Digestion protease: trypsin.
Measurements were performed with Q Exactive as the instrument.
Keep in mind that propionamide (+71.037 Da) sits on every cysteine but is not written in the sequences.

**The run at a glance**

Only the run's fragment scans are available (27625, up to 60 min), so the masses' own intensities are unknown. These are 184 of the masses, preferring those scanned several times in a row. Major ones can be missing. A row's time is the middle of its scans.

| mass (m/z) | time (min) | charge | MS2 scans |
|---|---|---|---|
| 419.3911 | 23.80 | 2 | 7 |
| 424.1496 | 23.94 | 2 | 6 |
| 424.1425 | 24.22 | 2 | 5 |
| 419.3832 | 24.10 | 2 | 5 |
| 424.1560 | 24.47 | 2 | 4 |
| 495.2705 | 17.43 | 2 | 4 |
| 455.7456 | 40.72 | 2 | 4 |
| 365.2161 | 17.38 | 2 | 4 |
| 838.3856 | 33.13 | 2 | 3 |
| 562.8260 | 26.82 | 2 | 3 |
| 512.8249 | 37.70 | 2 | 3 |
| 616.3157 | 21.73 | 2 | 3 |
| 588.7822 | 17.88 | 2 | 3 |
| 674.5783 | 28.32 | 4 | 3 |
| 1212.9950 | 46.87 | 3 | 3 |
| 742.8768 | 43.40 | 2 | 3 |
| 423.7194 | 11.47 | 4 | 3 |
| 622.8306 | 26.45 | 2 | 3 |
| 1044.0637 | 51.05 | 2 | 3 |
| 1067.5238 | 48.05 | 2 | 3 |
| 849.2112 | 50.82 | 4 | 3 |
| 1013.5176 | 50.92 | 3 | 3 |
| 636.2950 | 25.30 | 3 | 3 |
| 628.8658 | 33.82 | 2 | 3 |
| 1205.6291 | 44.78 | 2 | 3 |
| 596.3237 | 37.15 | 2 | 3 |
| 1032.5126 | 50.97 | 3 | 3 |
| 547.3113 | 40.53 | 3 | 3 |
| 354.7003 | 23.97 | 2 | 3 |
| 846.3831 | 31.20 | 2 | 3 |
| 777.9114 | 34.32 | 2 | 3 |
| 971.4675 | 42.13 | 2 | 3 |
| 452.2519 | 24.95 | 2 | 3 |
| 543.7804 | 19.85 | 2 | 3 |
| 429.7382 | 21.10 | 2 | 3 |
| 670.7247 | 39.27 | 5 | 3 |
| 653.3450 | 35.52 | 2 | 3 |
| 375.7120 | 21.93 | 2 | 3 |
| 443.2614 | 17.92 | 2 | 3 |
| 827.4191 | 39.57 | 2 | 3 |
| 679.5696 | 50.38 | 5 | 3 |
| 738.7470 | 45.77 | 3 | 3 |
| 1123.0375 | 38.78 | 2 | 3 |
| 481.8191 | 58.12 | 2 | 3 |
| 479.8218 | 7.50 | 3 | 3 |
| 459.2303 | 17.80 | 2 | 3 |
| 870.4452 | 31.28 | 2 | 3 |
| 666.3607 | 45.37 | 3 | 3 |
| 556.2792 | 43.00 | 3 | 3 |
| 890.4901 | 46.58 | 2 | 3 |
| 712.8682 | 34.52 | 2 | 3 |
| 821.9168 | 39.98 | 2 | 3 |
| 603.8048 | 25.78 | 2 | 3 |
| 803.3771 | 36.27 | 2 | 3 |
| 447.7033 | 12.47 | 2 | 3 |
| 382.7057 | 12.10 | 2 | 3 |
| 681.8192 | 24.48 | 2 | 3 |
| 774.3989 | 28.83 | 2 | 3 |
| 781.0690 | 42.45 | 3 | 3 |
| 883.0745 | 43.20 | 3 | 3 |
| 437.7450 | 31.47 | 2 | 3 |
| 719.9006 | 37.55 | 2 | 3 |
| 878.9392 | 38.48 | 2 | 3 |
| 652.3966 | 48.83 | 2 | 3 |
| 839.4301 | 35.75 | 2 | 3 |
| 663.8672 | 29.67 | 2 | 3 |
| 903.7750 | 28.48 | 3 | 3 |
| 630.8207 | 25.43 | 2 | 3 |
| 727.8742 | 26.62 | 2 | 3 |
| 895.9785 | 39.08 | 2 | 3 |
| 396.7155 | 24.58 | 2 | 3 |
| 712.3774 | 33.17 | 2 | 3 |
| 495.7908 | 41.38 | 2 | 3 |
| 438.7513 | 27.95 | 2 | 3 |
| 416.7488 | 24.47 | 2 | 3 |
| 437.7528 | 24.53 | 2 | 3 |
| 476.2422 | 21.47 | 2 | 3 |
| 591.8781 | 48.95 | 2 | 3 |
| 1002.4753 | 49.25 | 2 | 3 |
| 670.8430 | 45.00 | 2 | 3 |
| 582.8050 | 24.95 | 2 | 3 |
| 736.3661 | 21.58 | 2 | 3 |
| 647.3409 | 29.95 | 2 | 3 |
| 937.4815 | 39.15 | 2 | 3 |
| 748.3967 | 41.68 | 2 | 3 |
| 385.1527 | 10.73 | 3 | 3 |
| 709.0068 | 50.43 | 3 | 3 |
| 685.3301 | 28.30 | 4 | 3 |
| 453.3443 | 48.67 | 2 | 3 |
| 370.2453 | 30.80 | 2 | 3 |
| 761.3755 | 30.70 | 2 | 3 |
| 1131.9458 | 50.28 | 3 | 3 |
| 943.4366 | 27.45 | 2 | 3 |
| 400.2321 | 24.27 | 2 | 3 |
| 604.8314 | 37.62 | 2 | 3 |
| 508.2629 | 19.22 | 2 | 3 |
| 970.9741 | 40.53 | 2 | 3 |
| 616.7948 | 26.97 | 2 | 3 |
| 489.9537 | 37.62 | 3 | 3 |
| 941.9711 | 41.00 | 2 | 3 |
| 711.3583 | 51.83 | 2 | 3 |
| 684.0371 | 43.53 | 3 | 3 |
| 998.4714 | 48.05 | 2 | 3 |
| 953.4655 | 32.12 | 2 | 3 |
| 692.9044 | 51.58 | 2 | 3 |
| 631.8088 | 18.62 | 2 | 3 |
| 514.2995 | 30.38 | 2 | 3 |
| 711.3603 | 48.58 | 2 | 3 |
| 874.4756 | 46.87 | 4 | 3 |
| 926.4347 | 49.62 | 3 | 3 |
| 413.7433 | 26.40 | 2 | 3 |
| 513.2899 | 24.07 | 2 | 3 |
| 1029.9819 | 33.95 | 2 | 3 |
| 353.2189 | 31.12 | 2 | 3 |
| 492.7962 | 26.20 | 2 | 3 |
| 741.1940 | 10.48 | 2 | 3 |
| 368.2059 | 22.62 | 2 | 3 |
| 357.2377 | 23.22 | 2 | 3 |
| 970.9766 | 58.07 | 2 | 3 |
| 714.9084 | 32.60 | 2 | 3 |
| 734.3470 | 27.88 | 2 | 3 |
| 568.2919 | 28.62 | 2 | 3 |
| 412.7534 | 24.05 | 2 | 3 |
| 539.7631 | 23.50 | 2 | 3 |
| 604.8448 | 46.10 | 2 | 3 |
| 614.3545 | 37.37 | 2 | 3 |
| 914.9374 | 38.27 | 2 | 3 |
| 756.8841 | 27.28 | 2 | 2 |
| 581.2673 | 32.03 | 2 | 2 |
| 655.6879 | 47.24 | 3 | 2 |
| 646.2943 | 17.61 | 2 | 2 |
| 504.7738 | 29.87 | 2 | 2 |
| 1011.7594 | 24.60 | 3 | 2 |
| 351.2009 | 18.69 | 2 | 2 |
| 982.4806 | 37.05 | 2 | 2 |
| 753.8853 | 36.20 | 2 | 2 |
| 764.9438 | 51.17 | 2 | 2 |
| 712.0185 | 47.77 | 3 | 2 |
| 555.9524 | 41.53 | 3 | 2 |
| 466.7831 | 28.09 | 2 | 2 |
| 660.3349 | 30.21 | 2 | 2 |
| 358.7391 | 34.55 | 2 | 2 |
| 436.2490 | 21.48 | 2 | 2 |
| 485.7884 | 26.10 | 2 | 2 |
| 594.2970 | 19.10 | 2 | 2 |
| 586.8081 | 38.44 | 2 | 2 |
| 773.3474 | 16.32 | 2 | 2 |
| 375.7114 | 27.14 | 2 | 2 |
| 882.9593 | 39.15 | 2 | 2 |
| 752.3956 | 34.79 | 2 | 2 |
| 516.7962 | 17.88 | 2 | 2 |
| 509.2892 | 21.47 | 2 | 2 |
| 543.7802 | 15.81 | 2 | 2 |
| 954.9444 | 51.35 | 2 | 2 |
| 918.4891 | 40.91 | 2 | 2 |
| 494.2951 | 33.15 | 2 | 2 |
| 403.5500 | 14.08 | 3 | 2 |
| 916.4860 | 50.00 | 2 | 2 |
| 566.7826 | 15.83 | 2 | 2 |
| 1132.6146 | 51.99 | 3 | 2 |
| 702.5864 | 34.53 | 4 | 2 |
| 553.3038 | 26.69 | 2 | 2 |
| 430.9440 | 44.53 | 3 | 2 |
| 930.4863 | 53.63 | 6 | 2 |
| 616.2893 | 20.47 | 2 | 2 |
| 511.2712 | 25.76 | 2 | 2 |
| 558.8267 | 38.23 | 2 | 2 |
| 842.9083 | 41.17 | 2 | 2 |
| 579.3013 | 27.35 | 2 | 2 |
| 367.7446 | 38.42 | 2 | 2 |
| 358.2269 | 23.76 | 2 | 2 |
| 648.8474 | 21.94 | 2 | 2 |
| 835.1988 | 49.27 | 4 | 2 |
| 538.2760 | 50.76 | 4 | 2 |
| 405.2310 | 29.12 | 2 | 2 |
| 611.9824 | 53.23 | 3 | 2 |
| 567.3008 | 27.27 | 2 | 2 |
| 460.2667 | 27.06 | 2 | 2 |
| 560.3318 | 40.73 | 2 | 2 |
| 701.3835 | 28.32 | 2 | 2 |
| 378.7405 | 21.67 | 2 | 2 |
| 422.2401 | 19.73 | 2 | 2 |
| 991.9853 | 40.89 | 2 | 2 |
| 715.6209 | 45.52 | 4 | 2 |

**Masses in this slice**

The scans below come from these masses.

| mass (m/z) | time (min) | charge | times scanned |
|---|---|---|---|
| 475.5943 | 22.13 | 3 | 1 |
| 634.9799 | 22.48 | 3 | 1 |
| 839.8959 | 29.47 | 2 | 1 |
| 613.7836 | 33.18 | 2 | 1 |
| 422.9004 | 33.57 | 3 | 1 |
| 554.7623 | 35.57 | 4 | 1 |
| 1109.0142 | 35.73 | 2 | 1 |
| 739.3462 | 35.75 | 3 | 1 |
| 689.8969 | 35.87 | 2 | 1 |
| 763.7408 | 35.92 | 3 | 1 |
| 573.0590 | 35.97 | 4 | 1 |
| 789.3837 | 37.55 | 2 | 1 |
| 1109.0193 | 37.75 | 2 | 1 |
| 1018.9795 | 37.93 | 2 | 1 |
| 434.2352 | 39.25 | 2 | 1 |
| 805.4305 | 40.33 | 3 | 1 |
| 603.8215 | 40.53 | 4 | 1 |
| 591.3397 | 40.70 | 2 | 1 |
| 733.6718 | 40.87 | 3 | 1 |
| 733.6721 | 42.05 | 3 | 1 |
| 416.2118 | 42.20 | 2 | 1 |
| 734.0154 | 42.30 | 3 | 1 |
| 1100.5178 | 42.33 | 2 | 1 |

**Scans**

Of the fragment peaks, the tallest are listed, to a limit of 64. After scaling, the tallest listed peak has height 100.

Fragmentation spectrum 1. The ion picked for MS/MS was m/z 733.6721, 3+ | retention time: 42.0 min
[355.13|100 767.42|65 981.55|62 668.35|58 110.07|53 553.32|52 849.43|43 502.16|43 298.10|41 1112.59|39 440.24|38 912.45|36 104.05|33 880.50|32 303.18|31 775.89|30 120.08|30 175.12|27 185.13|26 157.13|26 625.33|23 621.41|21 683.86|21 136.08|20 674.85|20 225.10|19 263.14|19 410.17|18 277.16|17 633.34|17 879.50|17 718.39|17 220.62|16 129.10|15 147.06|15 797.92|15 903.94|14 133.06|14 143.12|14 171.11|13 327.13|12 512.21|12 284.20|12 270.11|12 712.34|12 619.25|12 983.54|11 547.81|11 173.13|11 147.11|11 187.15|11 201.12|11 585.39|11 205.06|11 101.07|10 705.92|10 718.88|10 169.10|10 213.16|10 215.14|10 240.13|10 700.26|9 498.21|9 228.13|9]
Labelled peaks:
- y1+ +R, 175.12
- y3+ +GA, 303.18
- y4+ +H, 440.24
- y4++, 220.62
- y5+ +L, 553.32
- y5++, 277.16
- y6+ +D, 668.35
- y7+ +V, 767.42
- y8+ +I, 880.50
- y9+ +T, 981.55
- y10+ +M, 1112.59
- y11++ +H, 625.33
- y14++ +DVS, 775.89
- y15++ +F, 849.43
- b3+ +[Gln->pyro-Glu]-QDA, 298.10
- b4+ +G, 355.13
- b5+ +M[Oxidation], 502.16
- b7-CH4SO+, 700.26
- a3+, 270.11
- a4+, 327.13
- p-CH4SO+++, 712.34
- int. TI-CO, 187.15
- int. GM[Oxidation], 205.06
- int. IV, 213.16
- int. TI, 215.14
- int. SH, 225.10
- Q immonium, 101.07
- M immonium, 104.05
- H immonium, 110.07
- F immonium, 120.08
Candidate: [Gln->pyro-Glu]-QDAGM[Oxidation]FDVSHMTIVDLHGAR
Match confidence: very high

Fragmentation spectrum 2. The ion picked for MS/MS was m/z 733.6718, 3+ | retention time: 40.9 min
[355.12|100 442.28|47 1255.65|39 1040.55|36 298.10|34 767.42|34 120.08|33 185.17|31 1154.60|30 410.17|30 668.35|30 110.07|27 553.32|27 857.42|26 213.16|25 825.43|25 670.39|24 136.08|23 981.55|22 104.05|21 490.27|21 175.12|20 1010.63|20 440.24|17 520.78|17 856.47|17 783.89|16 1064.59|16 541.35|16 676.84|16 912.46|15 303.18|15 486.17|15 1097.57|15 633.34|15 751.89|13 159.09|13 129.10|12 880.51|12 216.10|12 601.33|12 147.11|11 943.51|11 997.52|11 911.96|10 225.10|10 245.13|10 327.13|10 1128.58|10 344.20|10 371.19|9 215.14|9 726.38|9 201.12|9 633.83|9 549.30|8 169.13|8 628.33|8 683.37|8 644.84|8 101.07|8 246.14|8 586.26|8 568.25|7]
The same precursor as scan 1. A modification may sit on another residue here, which would move the fragments between the two sites. Recurring here: scan 1's y1+, y3+, y4+, y5+, y6+, y7+, y8+ and y9+.
Labelled peaks:
- y1+ +R, 175.12
- y3+ +GA, 303.18
- y4+ +H, 440.24
- y5+ +L, 553.32
- y6+ +D, 668.35
- y7+ +V, 767.42
- y8+ +I, 880.51
- y9+ +T, 981.55
- y10+ +M[Oxidation], 1128.58
- y12++ +SH, 676.84
- y13++ +V, 726.38
- y14++ +D, 783.89
- y15++ +F, 857.42
- b3+ +[Gln->pyro-Glu]-QDA, 298.10
- b4+ +G, 355.12
- b5+ +M, 486.17
- y10-CH4SO+, 1064.59
- y12-CH4SO++, 644.84
- y14-CH4SO++, 751.89
- y15-CH4SO++, 825.43
- a4+, 327.13
- int. IV-CO, 185.17
- int. IV, 213.16
- int. TI, 215.14
- int. SH, 225.10
- Q immonium, 101.07
- M immonium, 104.05
- H immonium, 110.07
- F immonium, 120.08
Candidate: [Gln->pyro-Glu]-QDAGMFDVSHM[Oxidation]TIVDLHGAR
Match confidence: very high

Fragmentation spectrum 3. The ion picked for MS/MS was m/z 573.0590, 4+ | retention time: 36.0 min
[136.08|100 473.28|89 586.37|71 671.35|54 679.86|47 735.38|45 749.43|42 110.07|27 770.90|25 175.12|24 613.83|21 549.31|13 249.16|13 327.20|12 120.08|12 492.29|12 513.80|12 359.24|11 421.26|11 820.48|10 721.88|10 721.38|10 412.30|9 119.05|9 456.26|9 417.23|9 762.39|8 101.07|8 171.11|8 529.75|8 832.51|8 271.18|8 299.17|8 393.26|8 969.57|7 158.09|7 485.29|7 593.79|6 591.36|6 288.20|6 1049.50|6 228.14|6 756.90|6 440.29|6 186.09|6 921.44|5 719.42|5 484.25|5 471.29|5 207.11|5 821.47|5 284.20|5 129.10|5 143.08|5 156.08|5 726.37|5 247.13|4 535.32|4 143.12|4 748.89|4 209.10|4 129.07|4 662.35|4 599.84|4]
Labelled peaks:
- y1+ +R, 175.12
- y2+ +L, 288.20
- y3+ +A, 359.24
- y4+ +N, 473.28
- y5+ +I, 586.37
- y6+ +Y, 749.43
- y7+ +A, 820.48
- b2+ +LG, 171.11
- b3+ +L, 284.20
- b4+ +H, 421.26
- b5+ +A, 492.29
- b6+ +V, 591.36
- b7+ +Q, 719.42
- b8+ +L, 832.51
- b9+ +H, 969.57
- b9++, 485.29
- b10++ +G, 513.80
- b11++ +A, 549.31
- b12++ +E, 613.83
- b13++ +D, 671.35
- b14++ +Q, 735.38
- b15++ +A, 770.90
- y1-NH3+, 158.09
- y2-NH3+, 271.18
- y4-NH3+, 456.26
- b13-H2O++, 662.35
- b14-H2O++, 726.37
- b15-NH3++, 762.39
- a2+, 143.12
- a4+, 393.26
- int. GA, 129.07
- int. NA, 186.09
- int. HA, 209.10
- int. VQ, 228.14
- int. AVQ, 299.17
- Q immonium, 101.07
- H immonium, 110.07
- Y immonium, 136.08
Candidate: LGLHAVQLHGAEDQAYINALR
Match confidence: very high

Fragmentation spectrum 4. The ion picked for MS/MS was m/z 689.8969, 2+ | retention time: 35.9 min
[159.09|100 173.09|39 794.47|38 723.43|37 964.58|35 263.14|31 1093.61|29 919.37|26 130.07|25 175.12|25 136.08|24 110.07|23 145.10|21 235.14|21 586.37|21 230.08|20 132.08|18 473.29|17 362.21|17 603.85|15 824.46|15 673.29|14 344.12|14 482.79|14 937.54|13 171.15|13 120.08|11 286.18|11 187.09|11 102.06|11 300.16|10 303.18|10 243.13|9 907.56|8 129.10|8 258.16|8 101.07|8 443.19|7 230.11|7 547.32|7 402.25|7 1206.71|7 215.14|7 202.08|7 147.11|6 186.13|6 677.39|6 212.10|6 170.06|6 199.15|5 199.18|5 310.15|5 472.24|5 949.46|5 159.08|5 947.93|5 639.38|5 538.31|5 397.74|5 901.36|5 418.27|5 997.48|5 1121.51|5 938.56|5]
Labelled peaks:
- y1+ +R, 175.12
- y2+ +Q, 303.18
- y3+ +V, 402.25
- y4+ +A, 473.29
- y5+ +L, 586.37
- y6+ +H, 723.43
- y7+ +A, 794.47
- y7++, 397.74
- y8+ +L, 907.56
- y9+ +G, 964.58
- y9++, 482.79
- y10+ +E, 1093.61
- y10++, 547.32
- y11+ +L, 1206.71
- y11++, 603.85
- y12++ +A, 639.38
- b2+ +TA, 173.09
- b3+ +L, 286.18
- b5+ +EG, 472.24
- y10-H2O++, 538.31
- a2+, 145.10
- int. LE-CO, 215.14
- int. LE, 243.13
- int. LEG, 300.16
- Q immonium, 101.07
- E immonium, 102.06
- H immonium, 110.07
Candidate: TALEGLAHLAVQR
Match confidence: very high
Apparently also in the isolation window: NDNVIFSATGITK (2+, m/z 690.36): y1+ 147.11, b2+ 230.08, b3+ 344.12, y4+ 418.27, b4+ 443.19, y7+ 677.39, y8+ 824.46, y9+ 937.54

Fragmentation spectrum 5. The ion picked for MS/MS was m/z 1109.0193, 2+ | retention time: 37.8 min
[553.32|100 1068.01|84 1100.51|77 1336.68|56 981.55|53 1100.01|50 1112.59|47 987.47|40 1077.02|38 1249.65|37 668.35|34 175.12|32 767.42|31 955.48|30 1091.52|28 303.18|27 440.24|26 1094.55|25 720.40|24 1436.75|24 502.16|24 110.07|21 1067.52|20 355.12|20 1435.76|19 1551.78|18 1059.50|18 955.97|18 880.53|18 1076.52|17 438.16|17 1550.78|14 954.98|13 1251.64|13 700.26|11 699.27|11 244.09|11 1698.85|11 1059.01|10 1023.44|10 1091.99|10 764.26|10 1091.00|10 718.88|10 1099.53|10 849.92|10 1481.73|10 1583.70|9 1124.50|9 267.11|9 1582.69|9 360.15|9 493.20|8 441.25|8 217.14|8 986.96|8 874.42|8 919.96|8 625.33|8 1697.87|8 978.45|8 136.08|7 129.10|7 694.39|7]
Labelled peaks:
- y1+ +R, 175.12
- y3+ +GA, 303.18
- y4+ +H, 440.24
- y5+ +L, 553.32
- y6+ +D, 668.35
- y7+ +V, 767.42
- y9+ +TI, 981.55
- y10+ +M, 1112.59
- y11+ +H, 1249.65
- y11++, 625.33
- y12+ +S, 1336.68
- y13+ +V, 1435.76
- y14+ +D, 1550.78
- b2+ +QD, 244.09
- b4-NH3+, 355.12
- b5-NH3+, 502.16
- b7-NH3+, 764.26
- p-CH4SO++, 1076.52
- p-NH3++, 1100.01
- H immonium, 110.07
- p-CH4SO++ 13C, 1077.02
- p-NH3++ 13C, 1100.51
- y13+ 13C, 1436.75
- y14+ 13C, 1551.78
Candidate: QDAGM[Oxidation]FDVSHMTIVDLHGAR as its M+1 isotope
Match confidence: very high

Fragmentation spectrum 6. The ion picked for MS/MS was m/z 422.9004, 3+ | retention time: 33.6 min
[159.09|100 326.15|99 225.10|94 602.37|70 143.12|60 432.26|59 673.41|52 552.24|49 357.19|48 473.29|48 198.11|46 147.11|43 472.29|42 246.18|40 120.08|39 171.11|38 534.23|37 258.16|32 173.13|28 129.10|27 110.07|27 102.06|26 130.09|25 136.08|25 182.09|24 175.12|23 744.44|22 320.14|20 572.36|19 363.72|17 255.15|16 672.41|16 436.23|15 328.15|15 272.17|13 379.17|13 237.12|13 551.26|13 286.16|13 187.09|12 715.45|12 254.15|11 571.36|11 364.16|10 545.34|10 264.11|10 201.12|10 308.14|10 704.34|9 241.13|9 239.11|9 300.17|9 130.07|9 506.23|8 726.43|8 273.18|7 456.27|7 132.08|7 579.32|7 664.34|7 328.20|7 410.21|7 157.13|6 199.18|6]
Labelled peaks:
- y1+ +K, 147.11
- y2+ +V, 246.18
- y3+ +W, 432.26
- y4+ +I, 545.34
- y4++, 273.18
- y5+ +G, 602.37
- y6+ +L, 715.45
- b2+ +SH, 225.10
- b3+ +T, 326.15
- b5+ +PE, 552.24
- y1-H2O+, 129.10
- y1-NH3+, 130.09
- b3-H2O+, 308.14
- b5-H2O+, 534.23
- b7-H2O+, 704.34
- int. LG-CO, 143.12
- int. LG, 171.11
- int. HT, 239.11
- int. WV-CO, 258.16
- int. WV, 286.16
- int. IW, 300.17
- int. TPE, 328.15
- int. GIW, 357.19
- E immonium, 102.06
- H immonium, 110.07
- W immonium, 159.09
Candidate: SHTPELGIWVK
Match confidence: very high

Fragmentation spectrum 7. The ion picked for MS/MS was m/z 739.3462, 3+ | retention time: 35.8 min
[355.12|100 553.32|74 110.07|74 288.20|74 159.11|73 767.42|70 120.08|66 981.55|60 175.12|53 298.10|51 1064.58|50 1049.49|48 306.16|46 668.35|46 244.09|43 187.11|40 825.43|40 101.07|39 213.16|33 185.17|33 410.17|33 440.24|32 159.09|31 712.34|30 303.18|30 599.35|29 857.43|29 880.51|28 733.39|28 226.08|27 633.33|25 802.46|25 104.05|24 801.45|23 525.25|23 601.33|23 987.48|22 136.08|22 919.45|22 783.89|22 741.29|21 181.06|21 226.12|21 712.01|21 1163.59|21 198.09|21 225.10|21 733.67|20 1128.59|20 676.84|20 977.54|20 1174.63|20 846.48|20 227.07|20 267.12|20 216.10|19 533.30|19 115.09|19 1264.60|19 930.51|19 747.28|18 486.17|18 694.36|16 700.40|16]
Compared with scan 1, this peptide measures about 17.02 Da heavier. Shared peaks include scan 1's y1+, y3+, y4+, y5+, y6+, y7+, y8+ and y9+.
Labelled peaks:
- y1+ +R, 175.12
- y3+ +GA, 303.18
- y4+ +H, 440.24
- y5+ +L, 553.32
- y6+ +D, 668.35
- y7+ +V, 767.42
- y8+ +I, 880.51
- y9+ +T, 981.55
- y10+ +M[Oxidation], 1128.59
- y11++ +H, 633.33
- y12++ +S, 676.84
- y14++ +DV, 783.89
- y15++ +F, 857.43
- b2+ +QD, 244.09
- y10-CH4SO+, 1064.58
- y15-CH4SO++, 825.43
- b2-H2O+, 226.08
- b2-NH3+, 227.07
- b3-NH3+, 298.10
- b4-NH3+, 355.12
- b5-NH3+, 486.17
- b7-H2O+, 747.28
- a1+, 101.07
- a2+, 216.10
- p-NH3+++, 733.67
- int. VS-CO, 159.11
- int. IV-CO, 185.17
- int. VS, 187.11
- int. IV, 213.16
- int. SH, 225.10
- M immonium, 104.05
- H immonium, 110.07
- F immonium, 120.08
Candidate: QDAGMFDVSHM[Oxidation]TIVDLHGAR
Match confidence: very high

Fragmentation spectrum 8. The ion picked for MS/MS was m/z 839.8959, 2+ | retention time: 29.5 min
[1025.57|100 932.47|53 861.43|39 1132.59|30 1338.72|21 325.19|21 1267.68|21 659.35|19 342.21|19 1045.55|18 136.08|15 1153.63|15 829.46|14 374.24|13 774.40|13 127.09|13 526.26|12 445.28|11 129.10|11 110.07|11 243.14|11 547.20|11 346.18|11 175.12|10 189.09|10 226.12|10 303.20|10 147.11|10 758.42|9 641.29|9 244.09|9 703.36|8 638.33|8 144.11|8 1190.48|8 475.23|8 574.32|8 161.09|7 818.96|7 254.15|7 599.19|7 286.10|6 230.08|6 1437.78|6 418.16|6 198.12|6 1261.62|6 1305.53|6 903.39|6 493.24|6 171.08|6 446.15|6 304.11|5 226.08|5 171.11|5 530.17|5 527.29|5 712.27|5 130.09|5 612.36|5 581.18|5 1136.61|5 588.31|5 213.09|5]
Labelled peaks:
- y1+ +K, 147.11
- y3+ +GV, 303.20
- y4+ +A, 374.24
- y5+ +A, 445.28
- y6+ +E, 574.32
- y7+ +E, 703.36
- y8+ +A, 774.40
- y9+ +S, 861.43
- y10+ +A, 932.47
- y11+ +L, 1045.55
- y12+ +S, 1132.59
- y13+ +E, 1261.62
- b2+ +TS, 189.09
- b3+ +D, 304.11
- b4+ +N, 418.16
- b5+ +E, 547.20
- y1-H2O+, 129.10
- y1-NH3+, 130.09
- b2-H2O+, 171.08
- b3-H2O+, 286.10
- b5-NH3+, 530.17
- a2+, 161.09
- int. SDNE, 446.15
Candidate: TSDNESLASAEEAAGVK
Match confidence: very high

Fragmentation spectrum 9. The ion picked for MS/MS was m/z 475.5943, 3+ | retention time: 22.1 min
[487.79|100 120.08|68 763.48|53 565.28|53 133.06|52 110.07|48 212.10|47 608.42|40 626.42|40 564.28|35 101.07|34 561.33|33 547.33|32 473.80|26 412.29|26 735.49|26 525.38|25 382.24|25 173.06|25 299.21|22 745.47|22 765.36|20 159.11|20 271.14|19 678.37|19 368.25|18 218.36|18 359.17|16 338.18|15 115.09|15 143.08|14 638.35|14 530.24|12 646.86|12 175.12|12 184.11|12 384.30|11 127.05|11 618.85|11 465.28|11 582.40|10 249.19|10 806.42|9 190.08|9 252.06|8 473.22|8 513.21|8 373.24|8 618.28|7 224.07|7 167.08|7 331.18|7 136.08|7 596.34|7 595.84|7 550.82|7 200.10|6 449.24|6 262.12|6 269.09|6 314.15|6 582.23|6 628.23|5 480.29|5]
Labelled peaks: no assignments
Candidate: no reliable match

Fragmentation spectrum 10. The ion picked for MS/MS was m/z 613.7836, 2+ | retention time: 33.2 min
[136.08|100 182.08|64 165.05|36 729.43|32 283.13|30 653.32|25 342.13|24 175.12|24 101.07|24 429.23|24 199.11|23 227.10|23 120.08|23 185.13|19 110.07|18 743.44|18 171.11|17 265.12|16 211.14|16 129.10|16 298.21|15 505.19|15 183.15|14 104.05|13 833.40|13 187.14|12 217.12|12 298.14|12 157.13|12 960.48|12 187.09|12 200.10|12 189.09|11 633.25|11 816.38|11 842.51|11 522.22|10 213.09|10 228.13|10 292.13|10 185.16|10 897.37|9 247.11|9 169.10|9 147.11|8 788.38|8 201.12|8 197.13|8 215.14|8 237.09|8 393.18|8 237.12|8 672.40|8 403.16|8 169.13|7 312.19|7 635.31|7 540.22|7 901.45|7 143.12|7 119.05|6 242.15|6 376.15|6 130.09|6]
Labelled peaks:
- y1+ +Y, 182.08
- y2+ +T, 283.13
- b2+ +LP, 211.14
- b3+ +T, 312.19
- b6+ +PDE, 653.32
- b7+ +Y, 816.38
- y2-H2O+, 265.12
- y3-H2O+, 393.18
- y7-H2O+, 897.37
- b6-H2O+, 635.31
- a2+, 183.15
- a7+, 788.38
- int. PDE, 342.13
- int. PDEY, 505.19
- int. EYQT, 522.22
- int. PDEYQ, 633.25
- Q immonium, 101.07
- Y immonium, 136.08
Candidate: LPTPDEYQTY
Match confidence: very high

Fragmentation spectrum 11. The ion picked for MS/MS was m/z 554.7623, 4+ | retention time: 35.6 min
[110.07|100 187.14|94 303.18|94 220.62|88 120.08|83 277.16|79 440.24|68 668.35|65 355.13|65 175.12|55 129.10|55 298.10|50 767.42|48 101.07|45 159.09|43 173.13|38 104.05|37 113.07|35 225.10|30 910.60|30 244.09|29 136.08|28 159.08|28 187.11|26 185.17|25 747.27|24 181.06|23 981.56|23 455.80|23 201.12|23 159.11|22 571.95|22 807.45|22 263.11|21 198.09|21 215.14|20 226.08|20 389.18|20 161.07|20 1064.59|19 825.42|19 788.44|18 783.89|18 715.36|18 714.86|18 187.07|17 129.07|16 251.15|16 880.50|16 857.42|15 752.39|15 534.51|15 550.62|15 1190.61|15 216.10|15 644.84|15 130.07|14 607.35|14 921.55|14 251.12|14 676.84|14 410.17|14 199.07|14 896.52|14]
Same neutral mass as scan 7, in a different charge state and at about the same time. The peaks in common include scan 7's y4+, y6+, y7+, y8+, y9+, y12++, y14++ and y15++.
Labelled peaks:
- y1+ +R, 175.12
- y3+ +GA, 303.18
- y4+ +H, 440.24
- y4++, 220.62
- y5++ +L, 277.16
- y6+ +D, 668.35
- y7+ +V, 767.42
- y8+ +I, 880.50
- y9+ +T, 981.56
- y12++ +SHM[Oxidation], 676.84
- y14++ +DV, 783.89
- y15++ +F, 857.42
- y15+++, 571.95
- b2+ +QD, 244.09
- y10-CH4SO+, 1064.59
- y12-CH4SO++, 644.84
- y15-CH4SO++, 825.42
- b2-H2O+, 226.08
- b3-NH3+, 298.10
- b4-NH3+, 355.13
- b7-H2O+, 747.27
- a1+, 101.07
- a2+, 216.10
- int. AG, 129.07
- int. DA-CO, 159.08
- int. VS-CO, 159.11
- int. DA, 187.07
- int. VS, 187.11
- int. TI-CO, 187.14
- int. TI, 215.14
- int. SH, 225.10
- int. LH, 251.15
- int. FD, 263.11
- M immonium, 104.05
- H immonium, 110.07
- F immonium, 120.08
Candidate: QDAGMFDVSHM[Oxidation]TIVDLHGAR
Match confidence: very high

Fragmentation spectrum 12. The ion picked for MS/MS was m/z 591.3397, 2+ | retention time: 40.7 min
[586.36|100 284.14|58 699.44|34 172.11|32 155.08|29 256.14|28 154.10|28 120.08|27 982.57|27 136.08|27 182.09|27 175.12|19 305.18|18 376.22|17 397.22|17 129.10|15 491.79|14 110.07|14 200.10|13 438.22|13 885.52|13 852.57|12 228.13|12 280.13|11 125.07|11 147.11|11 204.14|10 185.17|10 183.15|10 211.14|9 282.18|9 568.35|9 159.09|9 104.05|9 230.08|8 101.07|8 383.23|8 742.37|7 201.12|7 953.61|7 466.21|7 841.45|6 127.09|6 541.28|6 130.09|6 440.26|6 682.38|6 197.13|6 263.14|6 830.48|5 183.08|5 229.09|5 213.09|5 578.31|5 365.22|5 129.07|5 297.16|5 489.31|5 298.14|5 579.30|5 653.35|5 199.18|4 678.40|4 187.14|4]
Labelled peaks:
- y1+ +K, 147.11
- y2+ +G, 204.14
- y3+ +T, 305.18
- y4+ +A, 376.22
- y5+ +L, 489.31
- y6+ +P, 586.36
- y7+ +L, 699.44
- y8+ +W, 885.52
- y9+ +P, 982.57
- y9++, 491.79
- b2+ +QA, 200.10
- b3+ +P, 297.16
- y1-H2O+, 129.10
- y1-NH3+, 130.09
- y6-H2O+, 568.35
- b2-H2O+, 182.09
- b2-NH3+, 183.08
- b3-NH3+, 280.13
- b4-NH3+, 466.21
- b5-H2O+, 578.31
- a1+, 101.07
- a2+, 172.11
- int. LP-CO, 183.15
- int. LP, 211.14
- int. PW-CO, 256.14
- int. PLA, 282.18
- int. PW, 284.14
- int. PLAT, 383.23
- int. PWL, 397.22
- int. PWLPLA, 678.40
- W immonium, 159.09
Candidate: QAPWLPLATGK
Match confidence: very high

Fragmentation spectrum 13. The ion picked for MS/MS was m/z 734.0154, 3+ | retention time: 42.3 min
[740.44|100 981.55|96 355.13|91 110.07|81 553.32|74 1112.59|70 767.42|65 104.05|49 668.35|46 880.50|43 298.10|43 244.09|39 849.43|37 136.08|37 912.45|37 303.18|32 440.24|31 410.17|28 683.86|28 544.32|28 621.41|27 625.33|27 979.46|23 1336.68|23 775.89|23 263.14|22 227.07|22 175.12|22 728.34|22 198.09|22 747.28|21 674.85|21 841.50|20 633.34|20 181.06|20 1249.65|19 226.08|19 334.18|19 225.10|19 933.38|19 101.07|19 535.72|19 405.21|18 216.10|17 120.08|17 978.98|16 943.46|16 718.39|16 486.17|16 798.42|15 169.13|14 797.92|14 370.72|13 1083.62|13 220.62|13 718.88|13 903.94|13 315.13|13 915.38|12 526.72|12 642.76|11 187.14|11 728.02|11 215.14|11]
Relative to scan 7, this peptide measures about 15.99 Da lighter. The peaks in common include that scan's y1+, y3+, y4+, y5+, y6+, y7+, y8+ and y9+. Shifted by that mass, divided by the ion's charge: scan 7's y10+ to 1112.59, y11++ to 625.33, y14++ to 775.89, y15++ to 849.43.
Labelled peaks:
- y1+ +R, 175.12
- y3+ +GA, 303.18
- y4+ +H, 440.24
- y4++, 220.62
- y5+ +L, 553.32
- y6+ +D, 668.35
- y7+ +V, 767.42
- y8+ +I, 880.50
- y9+ +T, 981.55
- y10+ +M, 1112.59
- y11+ +H, 1249.65
- y11++, 625.33
- y12+ +S, 1336.68
- y14++ +DV, 775.89
- y15++ +F, 849.43
- y17++ +GM, 943.46
- y18++ +A, 978.98
- b2+ +QD, 244.09
- b3+ +A, 315.13
- b2-H2O+, 226.08
- b2-NH3+, 227.07
- b3-NH3+, 298.10
- b4-NH3+, 355.13
- b5-NH3+, 486.17
- b7-H2O+, 747.28
- b9-H2O+, 933.38
- b10-H2O++, 535.72
- a1+, 101.07
- a2+, 216.10
- p-H2O+++, 728.02
- p-NH3+++, 728.34
- int. TI-CO, 187.14
- int. TI, 215.14
- int. SH, 225.10
- M immonium, 104.05
- H immonium, 110.07
- F immonium, 120.08
Candidate: QDAGMFDVSHMTIVDLHGAR
Match confidence: very high

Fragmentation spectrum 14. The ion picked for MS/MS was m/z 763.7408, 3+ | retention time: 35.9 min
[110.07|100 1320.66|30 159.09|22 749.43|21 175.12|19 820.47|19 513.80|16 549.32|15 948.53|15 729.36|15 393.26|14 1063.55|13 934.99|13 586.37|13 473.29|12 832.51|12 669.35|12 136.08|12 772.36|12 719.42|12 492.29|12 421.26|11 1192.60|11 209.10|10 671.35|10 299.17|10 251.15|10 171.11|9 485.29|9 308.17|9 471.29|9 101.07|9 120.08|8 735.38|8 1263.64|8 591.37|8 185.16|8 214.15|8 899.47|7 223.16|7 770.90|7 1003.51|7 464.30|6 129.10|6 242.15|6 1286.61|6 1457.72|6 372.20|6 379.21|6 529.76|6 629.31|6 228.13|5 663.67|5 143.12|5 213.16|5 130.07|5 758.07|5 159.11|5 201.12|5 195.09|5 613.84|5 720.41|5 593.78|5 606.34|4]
Same neutral mass as scan 3, in a different charge state and at about the same time. The peaks in common include scan 3's b13++, b14++, b15++, y1+, y4+, y5+, y6+ and y7+.
Labelled peaks:
- y1+ +R, 175.12
- y4+ +NAL, 473.29
- y5+ +I, 586.37
- y6+ +Y, 749.43
- y7+ +A, 820.47
- y8+ +Q, 948.53
- y9+ +D, 1063.55
- y10+ +E, 1192.60
- y11+ +A, 1263.64
- y12+ +G, 1320.66
- y13+ +H, 1457.72
- y13++, 729.36
- y16++ +VQL, 899.47
- y17++ +A, 934.99
- y18++ +H, 1003.51
- y18+++, 669.35
- b2+ +LG, 171.11
- b4+ +LH, 421.26
- b5+ +A, 492.29
- b6+ +V, 591.37
- b7+ +Q, 719.42
- b8+ +L, 832.51
- b9++ +H, 485.29
- b10++ +G, 513.80
- b11++ +A, 549.32
- b12++ +E, 613.84
- b13++ +D, 671.35
- b14++ +Q, 735.38
- b15++ +A, 770.90
- a2+, 143.12
- a4+, 393.26
- a5+, 464.30
- p-NH3+++, 758.07
- int. HG, 195.09
- int. HA, 209.10
- int. QL-CO, 214.15
- int. LH-CO, 223.16
- int. VQ, 228.13
- int. QL, 242.15
- int. LH, 251.15
- int. AVQ, 299.17
- int. GLH, 308.17
- int. QLH, 379.21
- Q immonium, 101.07
- H immonium, 110.07
- Y immonium, 136.08
Candidate: LGLHAVQLHGAEDQAYINALR
Match confidence: very high

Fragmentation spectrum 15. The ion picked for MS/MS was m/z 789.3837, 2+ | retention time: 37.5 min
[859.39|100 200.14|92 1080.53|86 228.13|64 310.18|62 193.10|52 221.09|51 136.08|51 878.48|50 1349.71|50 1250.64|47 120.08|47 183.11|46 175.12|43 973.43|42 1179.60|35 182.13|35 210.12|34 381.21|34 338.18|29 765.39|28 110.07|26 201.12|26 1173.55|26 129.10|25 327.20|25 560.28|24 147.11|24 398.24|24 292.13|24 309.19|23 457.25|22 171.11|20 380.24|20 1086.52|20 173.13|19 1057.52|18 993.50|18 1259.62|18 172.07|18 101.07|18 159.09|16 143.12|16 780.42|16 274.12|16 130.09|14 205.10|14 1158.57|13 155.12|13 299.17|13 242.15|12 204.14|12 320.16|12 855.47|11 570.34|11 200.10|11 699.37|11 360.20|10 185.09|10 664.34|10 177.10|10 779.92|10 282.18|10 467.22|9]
Labelled peaks:
- y1+ +R, 175.12
- y3+ +QG, 360.20
- y5+ +AE, 560.28
- y8+ +PSD, 859.39
- y9+ +N, 973.43
- y10+ +L, 1086.52
- y11+ +S, 1173.55
- b2+ +GF, 205.10
- b3+ +S, 292.13
- b3-H2O+, 274.12
- a2+, 177.10
- Q immonium, 101.07
- F immonium, 120.08
Candidate: GFSLSLNPSDAEQGR
Match confidence: very high

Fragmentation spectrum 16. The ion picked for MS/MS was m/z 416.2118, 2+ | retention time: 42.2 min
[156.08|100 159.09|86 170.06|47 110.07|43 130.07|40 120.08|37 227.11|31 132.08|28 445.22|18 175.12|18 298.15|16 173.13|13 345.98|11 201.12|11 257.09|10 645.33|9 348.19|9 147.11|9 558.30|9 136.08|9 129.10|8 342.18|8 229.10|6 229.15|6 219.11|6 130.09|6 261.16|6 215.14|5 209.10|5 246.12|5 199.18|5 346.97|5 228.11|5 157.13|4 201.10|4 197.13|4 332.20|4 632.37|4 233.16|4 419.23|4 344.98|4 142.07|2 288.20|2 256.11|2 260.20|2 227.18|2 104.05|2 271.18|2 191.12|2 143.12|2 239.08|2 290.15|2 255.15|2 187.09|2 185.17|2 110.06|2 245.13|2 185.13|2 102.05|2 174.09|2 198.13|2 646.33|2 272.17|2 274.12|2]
Labelled peaks:
- y1+ +H, 156.08
- y2+ +A, 227.11
- y3+ +A, 298.15
- y4+ +F, 445.22
- y5+ +L, 558.30
- y6+ +S, 645.33
- b2+ +WS, 274.12
- y2-H2O+, 209.10
- b2-H2O+, 256.11
- a2+, 246.12
- int. SL-CO, 173.13
- int. FA-CO, 191.12
- int. SL, 201.12
- int. FA, 219.11
- int. LF-CO, 233.16
- int. LF, 261.16
- int. FAA, 290.15
- int. LFA, 332.20
- int. SLF, 348.19
- int. SLFA, 419.23
- H immonium, 110.07
- F immonium, 120.08
- W immonium, 159.09
Candidate: WSLFAAH
Match confidence: very high

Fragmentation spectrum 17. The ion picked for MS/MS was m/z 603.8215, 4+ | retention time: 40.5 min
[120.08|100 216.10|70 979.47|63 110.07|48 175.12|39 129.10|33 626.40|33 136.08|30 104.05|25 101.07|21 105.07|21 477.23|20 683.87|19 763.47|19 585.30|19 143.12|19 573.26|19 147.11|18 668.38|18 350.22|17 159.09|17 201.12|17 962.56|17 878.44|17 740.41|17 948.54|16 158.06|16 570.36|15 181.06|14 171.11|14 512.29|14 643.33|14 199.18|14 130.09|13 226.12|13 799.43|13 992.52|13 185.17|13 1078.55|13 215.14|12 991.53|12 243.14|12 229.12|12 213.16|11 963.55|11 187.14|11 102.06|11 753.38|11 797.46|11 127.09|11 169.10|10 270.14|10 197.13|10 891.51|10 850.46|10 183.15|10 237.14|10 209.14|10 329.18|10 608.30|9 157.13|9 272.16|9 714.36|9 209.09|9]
Labelled peaks:
- y1+ +K, 147.11
- y5+, 477.23
- y7+ +YL, 753.38
- y9+ +PE, 979.47
- y10+ +V, 1078.55
- y11++ +H, 608.30
- y15++, 799.43
- b5+, 512.29
- b6+ +M, 643.33
- b7+ +A, 714.36
- y1-H2O+, 129.10
- y1-NH3+, 130.09
- y19-H2O++, 992.52
- b2-NH3+, 226.12
- int. SAG, 216.10
- int. PAT, 270.14
- int. TGL, 272.16
- int. LSAG, 329.18
- int. VIH, 350.22
- E immonium, 102.06
- M immonium, 104.05
- H immonium, 110.07
- Y immonium, 136.08
Candidate: NKPATMATGLVIHVPEYLSAGDK
Match confidence: high

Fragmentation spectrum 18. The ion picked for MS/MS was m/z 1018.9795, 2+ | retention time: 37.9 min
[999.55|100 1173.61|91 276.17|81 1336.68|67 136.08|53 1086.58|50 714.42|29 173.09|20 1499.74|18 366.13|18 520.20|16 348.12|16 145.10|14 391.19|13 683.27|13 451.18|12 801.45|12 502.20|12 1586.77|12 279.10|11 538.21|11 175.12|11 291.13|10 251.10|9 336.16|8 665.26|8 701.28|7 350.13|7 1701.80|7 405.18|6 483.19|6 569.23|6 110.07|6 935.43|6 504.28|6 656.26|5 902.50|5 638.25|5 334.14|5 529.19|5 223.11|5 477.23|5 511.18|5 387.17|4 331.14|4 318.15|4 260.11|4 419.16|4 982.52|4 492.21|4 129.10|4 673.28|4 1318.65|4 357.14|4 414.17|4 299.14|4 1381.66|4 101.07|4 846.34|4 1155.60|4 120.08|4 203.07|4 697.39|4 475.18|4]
Labelled peaks:
- y1+ +R, 175.12
- y2+ +T, 276.17
- y3+ +D, 391.19
- y4+ +L, 504.28
- y6+ +PL, 714.42
- y7+ +S, 801.45
- y8+ +T, 902.50
- y9+ +P, 999.55
- y10+ +S, 1086.58
- y11+ +S, 1173.61
- y12+ +Y, 1336.68
- y13+ +Y, 1499.74
- y14+ +S, 1586.77
- y15+ +D, 1701.80
- b2+ +TA, 173.09
- b3+ +Y, 336.16
- b4+ +D, 451.18
- b5+ +S, 538.21
- b6+ +Y, 701.28
- y6-NH3+, 697.39
- y9-NH3+, 982.52
- y11-H2O+, 1155.60
- b3-H2O+, 318.15
- b5-H2O+, 520.20
- b6-H2O+, 683.27
- b7-H2O+, 846.34
- a2+, 145.10
- a6+, 673.28
- int. DS, 203.07
- int. SY-CO, 223.11
- int. SY, 251.10
- int. YD, 279.10
- int. YDS-H2O, 348.12
- int. AYD, 350.13
- int. YDS, 366.13
- int. SYY, 414.17
- int. YDSY, 529.19
- Y immonium, 136.08
Candidate: TAYDSYYSSPTSPLLDTR
Match confidence: very high

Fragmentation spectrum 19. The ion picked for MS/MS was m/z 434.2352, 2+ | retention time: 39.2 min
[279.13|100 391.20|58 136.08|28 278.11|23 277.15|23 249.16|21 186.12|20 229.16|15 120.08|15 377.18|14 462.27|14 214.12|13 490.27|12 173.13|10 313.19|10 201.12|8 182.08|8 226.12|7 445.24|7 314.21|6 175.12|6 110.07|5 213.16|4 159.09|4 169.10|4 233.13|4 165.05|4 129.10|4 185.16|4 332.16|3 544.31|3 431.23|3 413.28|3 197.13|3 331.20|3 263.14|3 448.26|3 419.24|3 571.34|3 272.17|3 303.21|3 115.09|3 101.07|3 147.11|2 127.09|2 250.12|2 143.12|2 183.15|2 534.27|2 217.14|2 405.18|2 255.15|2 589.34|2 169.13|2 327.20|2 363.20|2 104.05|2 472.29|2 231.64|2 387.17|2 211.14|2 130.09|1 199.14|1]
Labelled peaks:
- y1+ +Y, 182.08
- y2+ +P, 279.13
- b2+ +LY, 277.15
- b3+ +N, 391.20
- b4+ +V, 490.27
- b5+ +V, 589.34
- a2+, 249.16
- a3+, 363.20
- a4+, 462.27
- int. VP-CO, 169.13
- int. NV-CO, 186.12
- int. VP, 197.13
- int. VV, 199.14
- int. NV, 214.12
- int. YN-CO, 250.12
- int. YN, 278.11
- int. NVV, 313.19
- int. YNV, 377.18
- Y immonium, 136.08
Candidate: LYNVVPY
Match confidence: high

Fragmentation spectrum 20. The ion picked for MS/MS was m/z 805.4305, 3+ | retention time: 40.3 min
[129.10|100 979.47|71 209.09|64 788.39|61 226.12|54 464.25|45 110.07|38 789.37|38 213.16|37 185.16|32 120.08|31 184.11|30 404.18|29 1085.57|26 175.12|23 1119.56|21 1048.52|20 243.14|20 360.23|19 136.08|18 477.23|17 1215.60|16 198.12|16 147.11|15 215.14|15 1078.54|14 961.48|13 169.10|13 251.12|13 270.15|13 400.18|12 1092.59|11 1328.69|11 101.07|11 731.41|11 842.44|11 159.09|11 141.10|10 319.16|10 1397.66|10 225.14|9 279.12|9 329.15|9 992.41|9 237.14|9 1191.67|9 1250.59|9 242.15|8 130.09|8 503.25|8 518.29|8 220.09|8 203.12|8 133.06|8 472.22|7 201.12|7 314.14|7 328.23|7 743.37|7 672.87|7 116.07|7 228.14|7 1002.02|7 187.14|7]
Labelled peaks:
- y1+ +K, 147.11
- y3+ +GD, 319.16
- y5+ +SA, 477.23
- y9+, 979.47
- y10+ +V, 1078.54
- y11+ +H, 1215.60
- y12+ +I, 1328.69
- y21++, 1085.57
- b2+ +NK, 243.14
- y1-H2O+, 129.10
- y1-NH3+, 130.09
- b2-H2O+, 225.14
- b2-NH3+, 226.12
- int. PAT, 270.15
- int. PATMA, 472.22
- H immonium, 110.07
- Y immonium, 136.08
Candidate: NKPATMATGLVIHVPEYLSAGDK as its M+2 isotope
Match confidence: high

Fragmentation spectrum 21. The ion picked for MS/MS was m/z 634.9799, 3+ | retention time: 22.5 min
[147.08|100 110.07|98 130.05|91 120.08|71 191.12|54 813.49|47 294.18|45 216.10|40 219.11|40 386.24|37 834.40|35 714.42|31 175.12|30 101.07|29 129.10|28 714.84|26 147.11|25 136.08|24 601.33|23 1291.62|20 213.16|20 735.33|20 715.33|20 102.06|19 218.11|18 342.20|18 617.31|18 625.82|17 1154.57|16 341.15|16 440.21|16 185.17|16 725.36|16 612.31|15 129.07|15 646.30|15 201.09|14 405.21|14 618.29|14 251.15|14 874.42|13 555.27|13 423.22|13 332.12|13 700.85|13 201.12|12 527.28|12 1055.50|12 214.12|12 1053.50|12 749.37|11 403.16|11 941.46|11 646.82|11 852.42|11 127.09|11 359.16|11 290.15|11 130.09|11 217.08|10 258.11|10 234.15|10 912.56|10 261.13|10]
Labelled peaks:
- y1+ +Q, 147.08
- y2+ +A, 218.11
- y6+, 612.31
- y7+ +H, 749.37
- b2+ +AF, 219.11
- b3+ +A, 290.15
- b5+ +QH, 555.27
- b7+ +GL, 725.36
- b9+ +TD, 941.46
- b10+ +N, 1055.50
- b11+ +V, 1154.57
- b12+ +H, 1291.62
- b13++ +H, 714.84
- y1-H2O+, 129.07
- y1-NH3+, 130.05
- y2-NH3+, 201.09
- b16-H2O++, 834.40
- a2+, 191.12
- a5+, 527.28
- int. NV, 214.12
- int. GSA, 216.10
- int. TD, 217.08
- int. HI, 251.15
- Q immonium, 101.07
- H immonium, 110.07
- F immonium, 120.08
Candidate: AFAQHGLTDNVHHIGSAQ
Match confidence: very high

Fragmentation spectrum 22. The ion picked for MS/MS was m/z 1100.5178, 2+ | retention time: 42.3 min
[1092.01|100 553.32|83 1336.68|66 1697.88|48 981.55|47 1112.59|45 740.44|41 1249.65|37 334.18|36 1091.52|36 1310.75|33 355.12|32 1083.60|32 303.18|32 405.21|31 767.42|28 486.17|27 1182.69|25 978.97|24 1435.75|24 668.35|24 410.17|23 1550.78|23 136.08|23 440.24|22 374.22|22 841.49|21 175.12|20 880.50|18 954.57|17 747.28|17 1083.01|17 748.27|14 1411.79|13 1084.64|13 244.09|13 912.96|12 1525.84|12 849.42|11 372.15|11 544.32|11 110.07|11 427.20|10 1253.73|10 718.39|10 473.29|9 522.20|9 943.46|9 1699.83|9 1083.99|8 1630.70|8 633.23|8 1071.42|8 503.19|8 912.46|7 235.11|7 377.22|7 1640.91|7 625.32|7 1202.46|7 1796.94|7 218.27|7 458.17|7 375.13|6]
The same neutral mass as scan 13, at another charge and at about the same time. The peaks in common include that scan's y9+, y10+, y11+, y11++, y12+, y15++, y17++ and y18++.
Labelled peaks:
- y1+ +R, 175.12
- y3+ +GA, 303.18
- y4+ +H, 440.24
- y5+ +L, 553.32
- y6+ +D, 668.35
- y7+ +V, 767.42
- y8+ +I, 880.50
- y9+ +T, 981.55
- y10+ +M, 1112.59
- y11+ +H, 1249.65
- y11++, 625.32
- y12+ +S, 1336.68
- y13+ +V, 1435.75
- y14+ +D, 1550.78
- y15++ +F, 849.42
- y17++ +GM, 943.46
- y18++ +A, 978.97
- b2+ +QD, 244.09
- b4+ +AG, 372.15
- b5+ +M, 503.19
- b4-NH3+, 355.12
- b5-NH3+, 486.17
- b6-NH3+, 633.23
- b7-H2O+, 747.28
- b7-NH3+, 748.27
- b10-NH3+, 1071.42
- b11-NH3+, 1202.46
- b15-NH3+, 1630.70
- p-H2O++, 1091.52
- p-NH3++, 1092.01
- int. DAGM, 375.13
- H immonium, 110.07
Candidate: QDAGMFDVSHMTIVDLHGAR
Match confidence: very high
Apparently also in the isolation window: GIYAVGDNTGAVELTPVAVAAGR (2+, m/z 1101.09): b3+ 334.18, y4+ 374.22, b4+ 405.21, y5+ 473.29, y6+ 544.32, y8+ 740.44, y9+ 841.49, y10+ 954.57, y12+ 1182.69, y13+ 1253.73, y14+ 1310.75, y15+ 1411.79, y16+ 1525.84, y18+ 1697.88, y19+ 1796.94

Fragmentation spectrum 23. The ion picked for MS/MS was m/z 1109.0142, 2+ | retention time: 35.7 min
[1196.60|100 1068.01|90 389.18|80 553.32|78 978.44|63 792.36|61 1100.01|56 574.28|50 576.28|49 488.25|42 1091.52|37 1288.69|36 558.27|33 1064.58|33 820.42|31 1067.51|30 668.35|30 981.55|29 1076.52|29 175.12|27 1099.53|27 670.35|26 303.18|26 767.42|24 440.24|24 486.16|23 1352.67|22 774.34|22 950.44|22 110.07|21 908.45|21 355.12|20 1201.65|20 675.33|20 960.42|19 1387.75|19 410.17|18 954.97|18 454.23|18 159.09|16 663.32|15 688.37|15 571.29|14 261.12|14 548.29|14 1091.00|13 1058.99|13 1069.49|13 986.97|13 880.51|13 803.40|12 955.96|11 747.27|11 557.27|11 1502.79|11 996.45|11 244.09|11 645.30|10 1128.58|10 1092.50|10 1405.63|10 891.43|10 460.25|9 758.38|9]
Labelled peaks:
- y1+ +R, 175.12
- y3+ +GA, 303.18
- y4+ +H, 440.24
- y5+ +L, 553.32
- y6+ +D, 668.35
- y7+ +V, 767.42
- y9+ +TI, 981.55
- y10+ +M[Oxidation], 1128.58
- y12+ +SH, 1352.67
- y18++, 986.97
- b2+ +QD, 244.09
- y10-CH4SO+, 1064.58
- y11-CH4SO+, 1201.65
- y12-CH4SO+, 1288.69
- y13-CH4SO+, 1387.75
- y18-CH4SO++, 954.97
- b4-NH3+, 355.12
- b5-NH3+, 486.16
- b7-H2O+, 747.27
- p-CH4SO++, 1076.52
- p-NH3++, 1100.01
- H immonium, 110.07
Candidate: QDAGMFDVSHM[Oxidation]TIVDLHGAR as its M+1 isotope
Match confidence: very high

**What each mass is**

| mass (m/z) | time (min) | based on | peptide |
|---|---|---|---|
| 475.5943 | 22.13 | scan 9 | unassigned |
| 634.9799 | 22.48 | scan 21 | AFAQHGLTDNVHHIGSAQ |
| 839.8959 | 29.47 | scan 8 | TSDNESLASAEEAAGVK |
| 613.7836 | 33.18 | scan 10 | LPTPDEYQTY |
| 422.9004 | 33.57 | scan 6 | SHTPELGIWVK |
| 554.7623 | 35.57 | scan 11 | QDAGMFDVSHM[Oxidation]TIVDLHGAR |
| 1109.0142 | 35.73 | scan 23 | QDAGMFDVSHM[Oxidation]TIVDLHGAR as its M+1 isotope |
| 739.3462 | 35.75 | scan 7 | QDAGMFDVSHM[Oxidation]TIVDLHGAR |
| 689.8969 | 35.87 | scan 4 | TALEGLAHLAVQR |
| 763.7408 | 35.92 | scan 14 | LGLHAVQLHGAEDQAYINALR |
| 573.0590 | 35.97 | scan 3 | LGLHAVQLHGAEDQAYINALR |
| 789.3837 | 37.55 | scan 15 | GFSLSLNPSDAEQGR |
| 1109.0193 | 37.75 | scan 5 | QDAGM[Oxidation]FDVSHMTIVDLHGAR as its M+1 isotope |
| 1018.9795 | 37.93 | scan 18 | TAYDSYYSSPTSPLLDTR |
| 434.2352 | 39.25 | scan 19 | LYNVVPY |
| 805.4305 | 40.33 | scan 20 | NKPATMATGLVIHVPEYLSAGDK as its M+2 isotope |
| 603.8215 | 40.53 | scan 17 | NKPATMATGLVIHVPEYLSAGDK |
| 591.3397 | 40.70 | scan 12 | QAPWLPLATGK |
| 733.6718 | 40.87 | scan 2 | [Gln->pyro-Glu]-QDAGMFDVSHM[Oxidation]TIVDLHGAR |
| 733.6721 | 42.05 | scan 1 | [Gln->pyro-Glu]-QDAGM[Oxidation]FDVSHMTIVDLHGAR |
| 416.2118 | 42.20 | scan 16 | WSLFAAH |
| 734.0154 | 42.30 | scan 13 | QDAGMFDVSHMTIVDLHGAR |
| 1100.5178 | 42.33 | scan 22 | QDAGMFDVSHMTIVDLHGAR |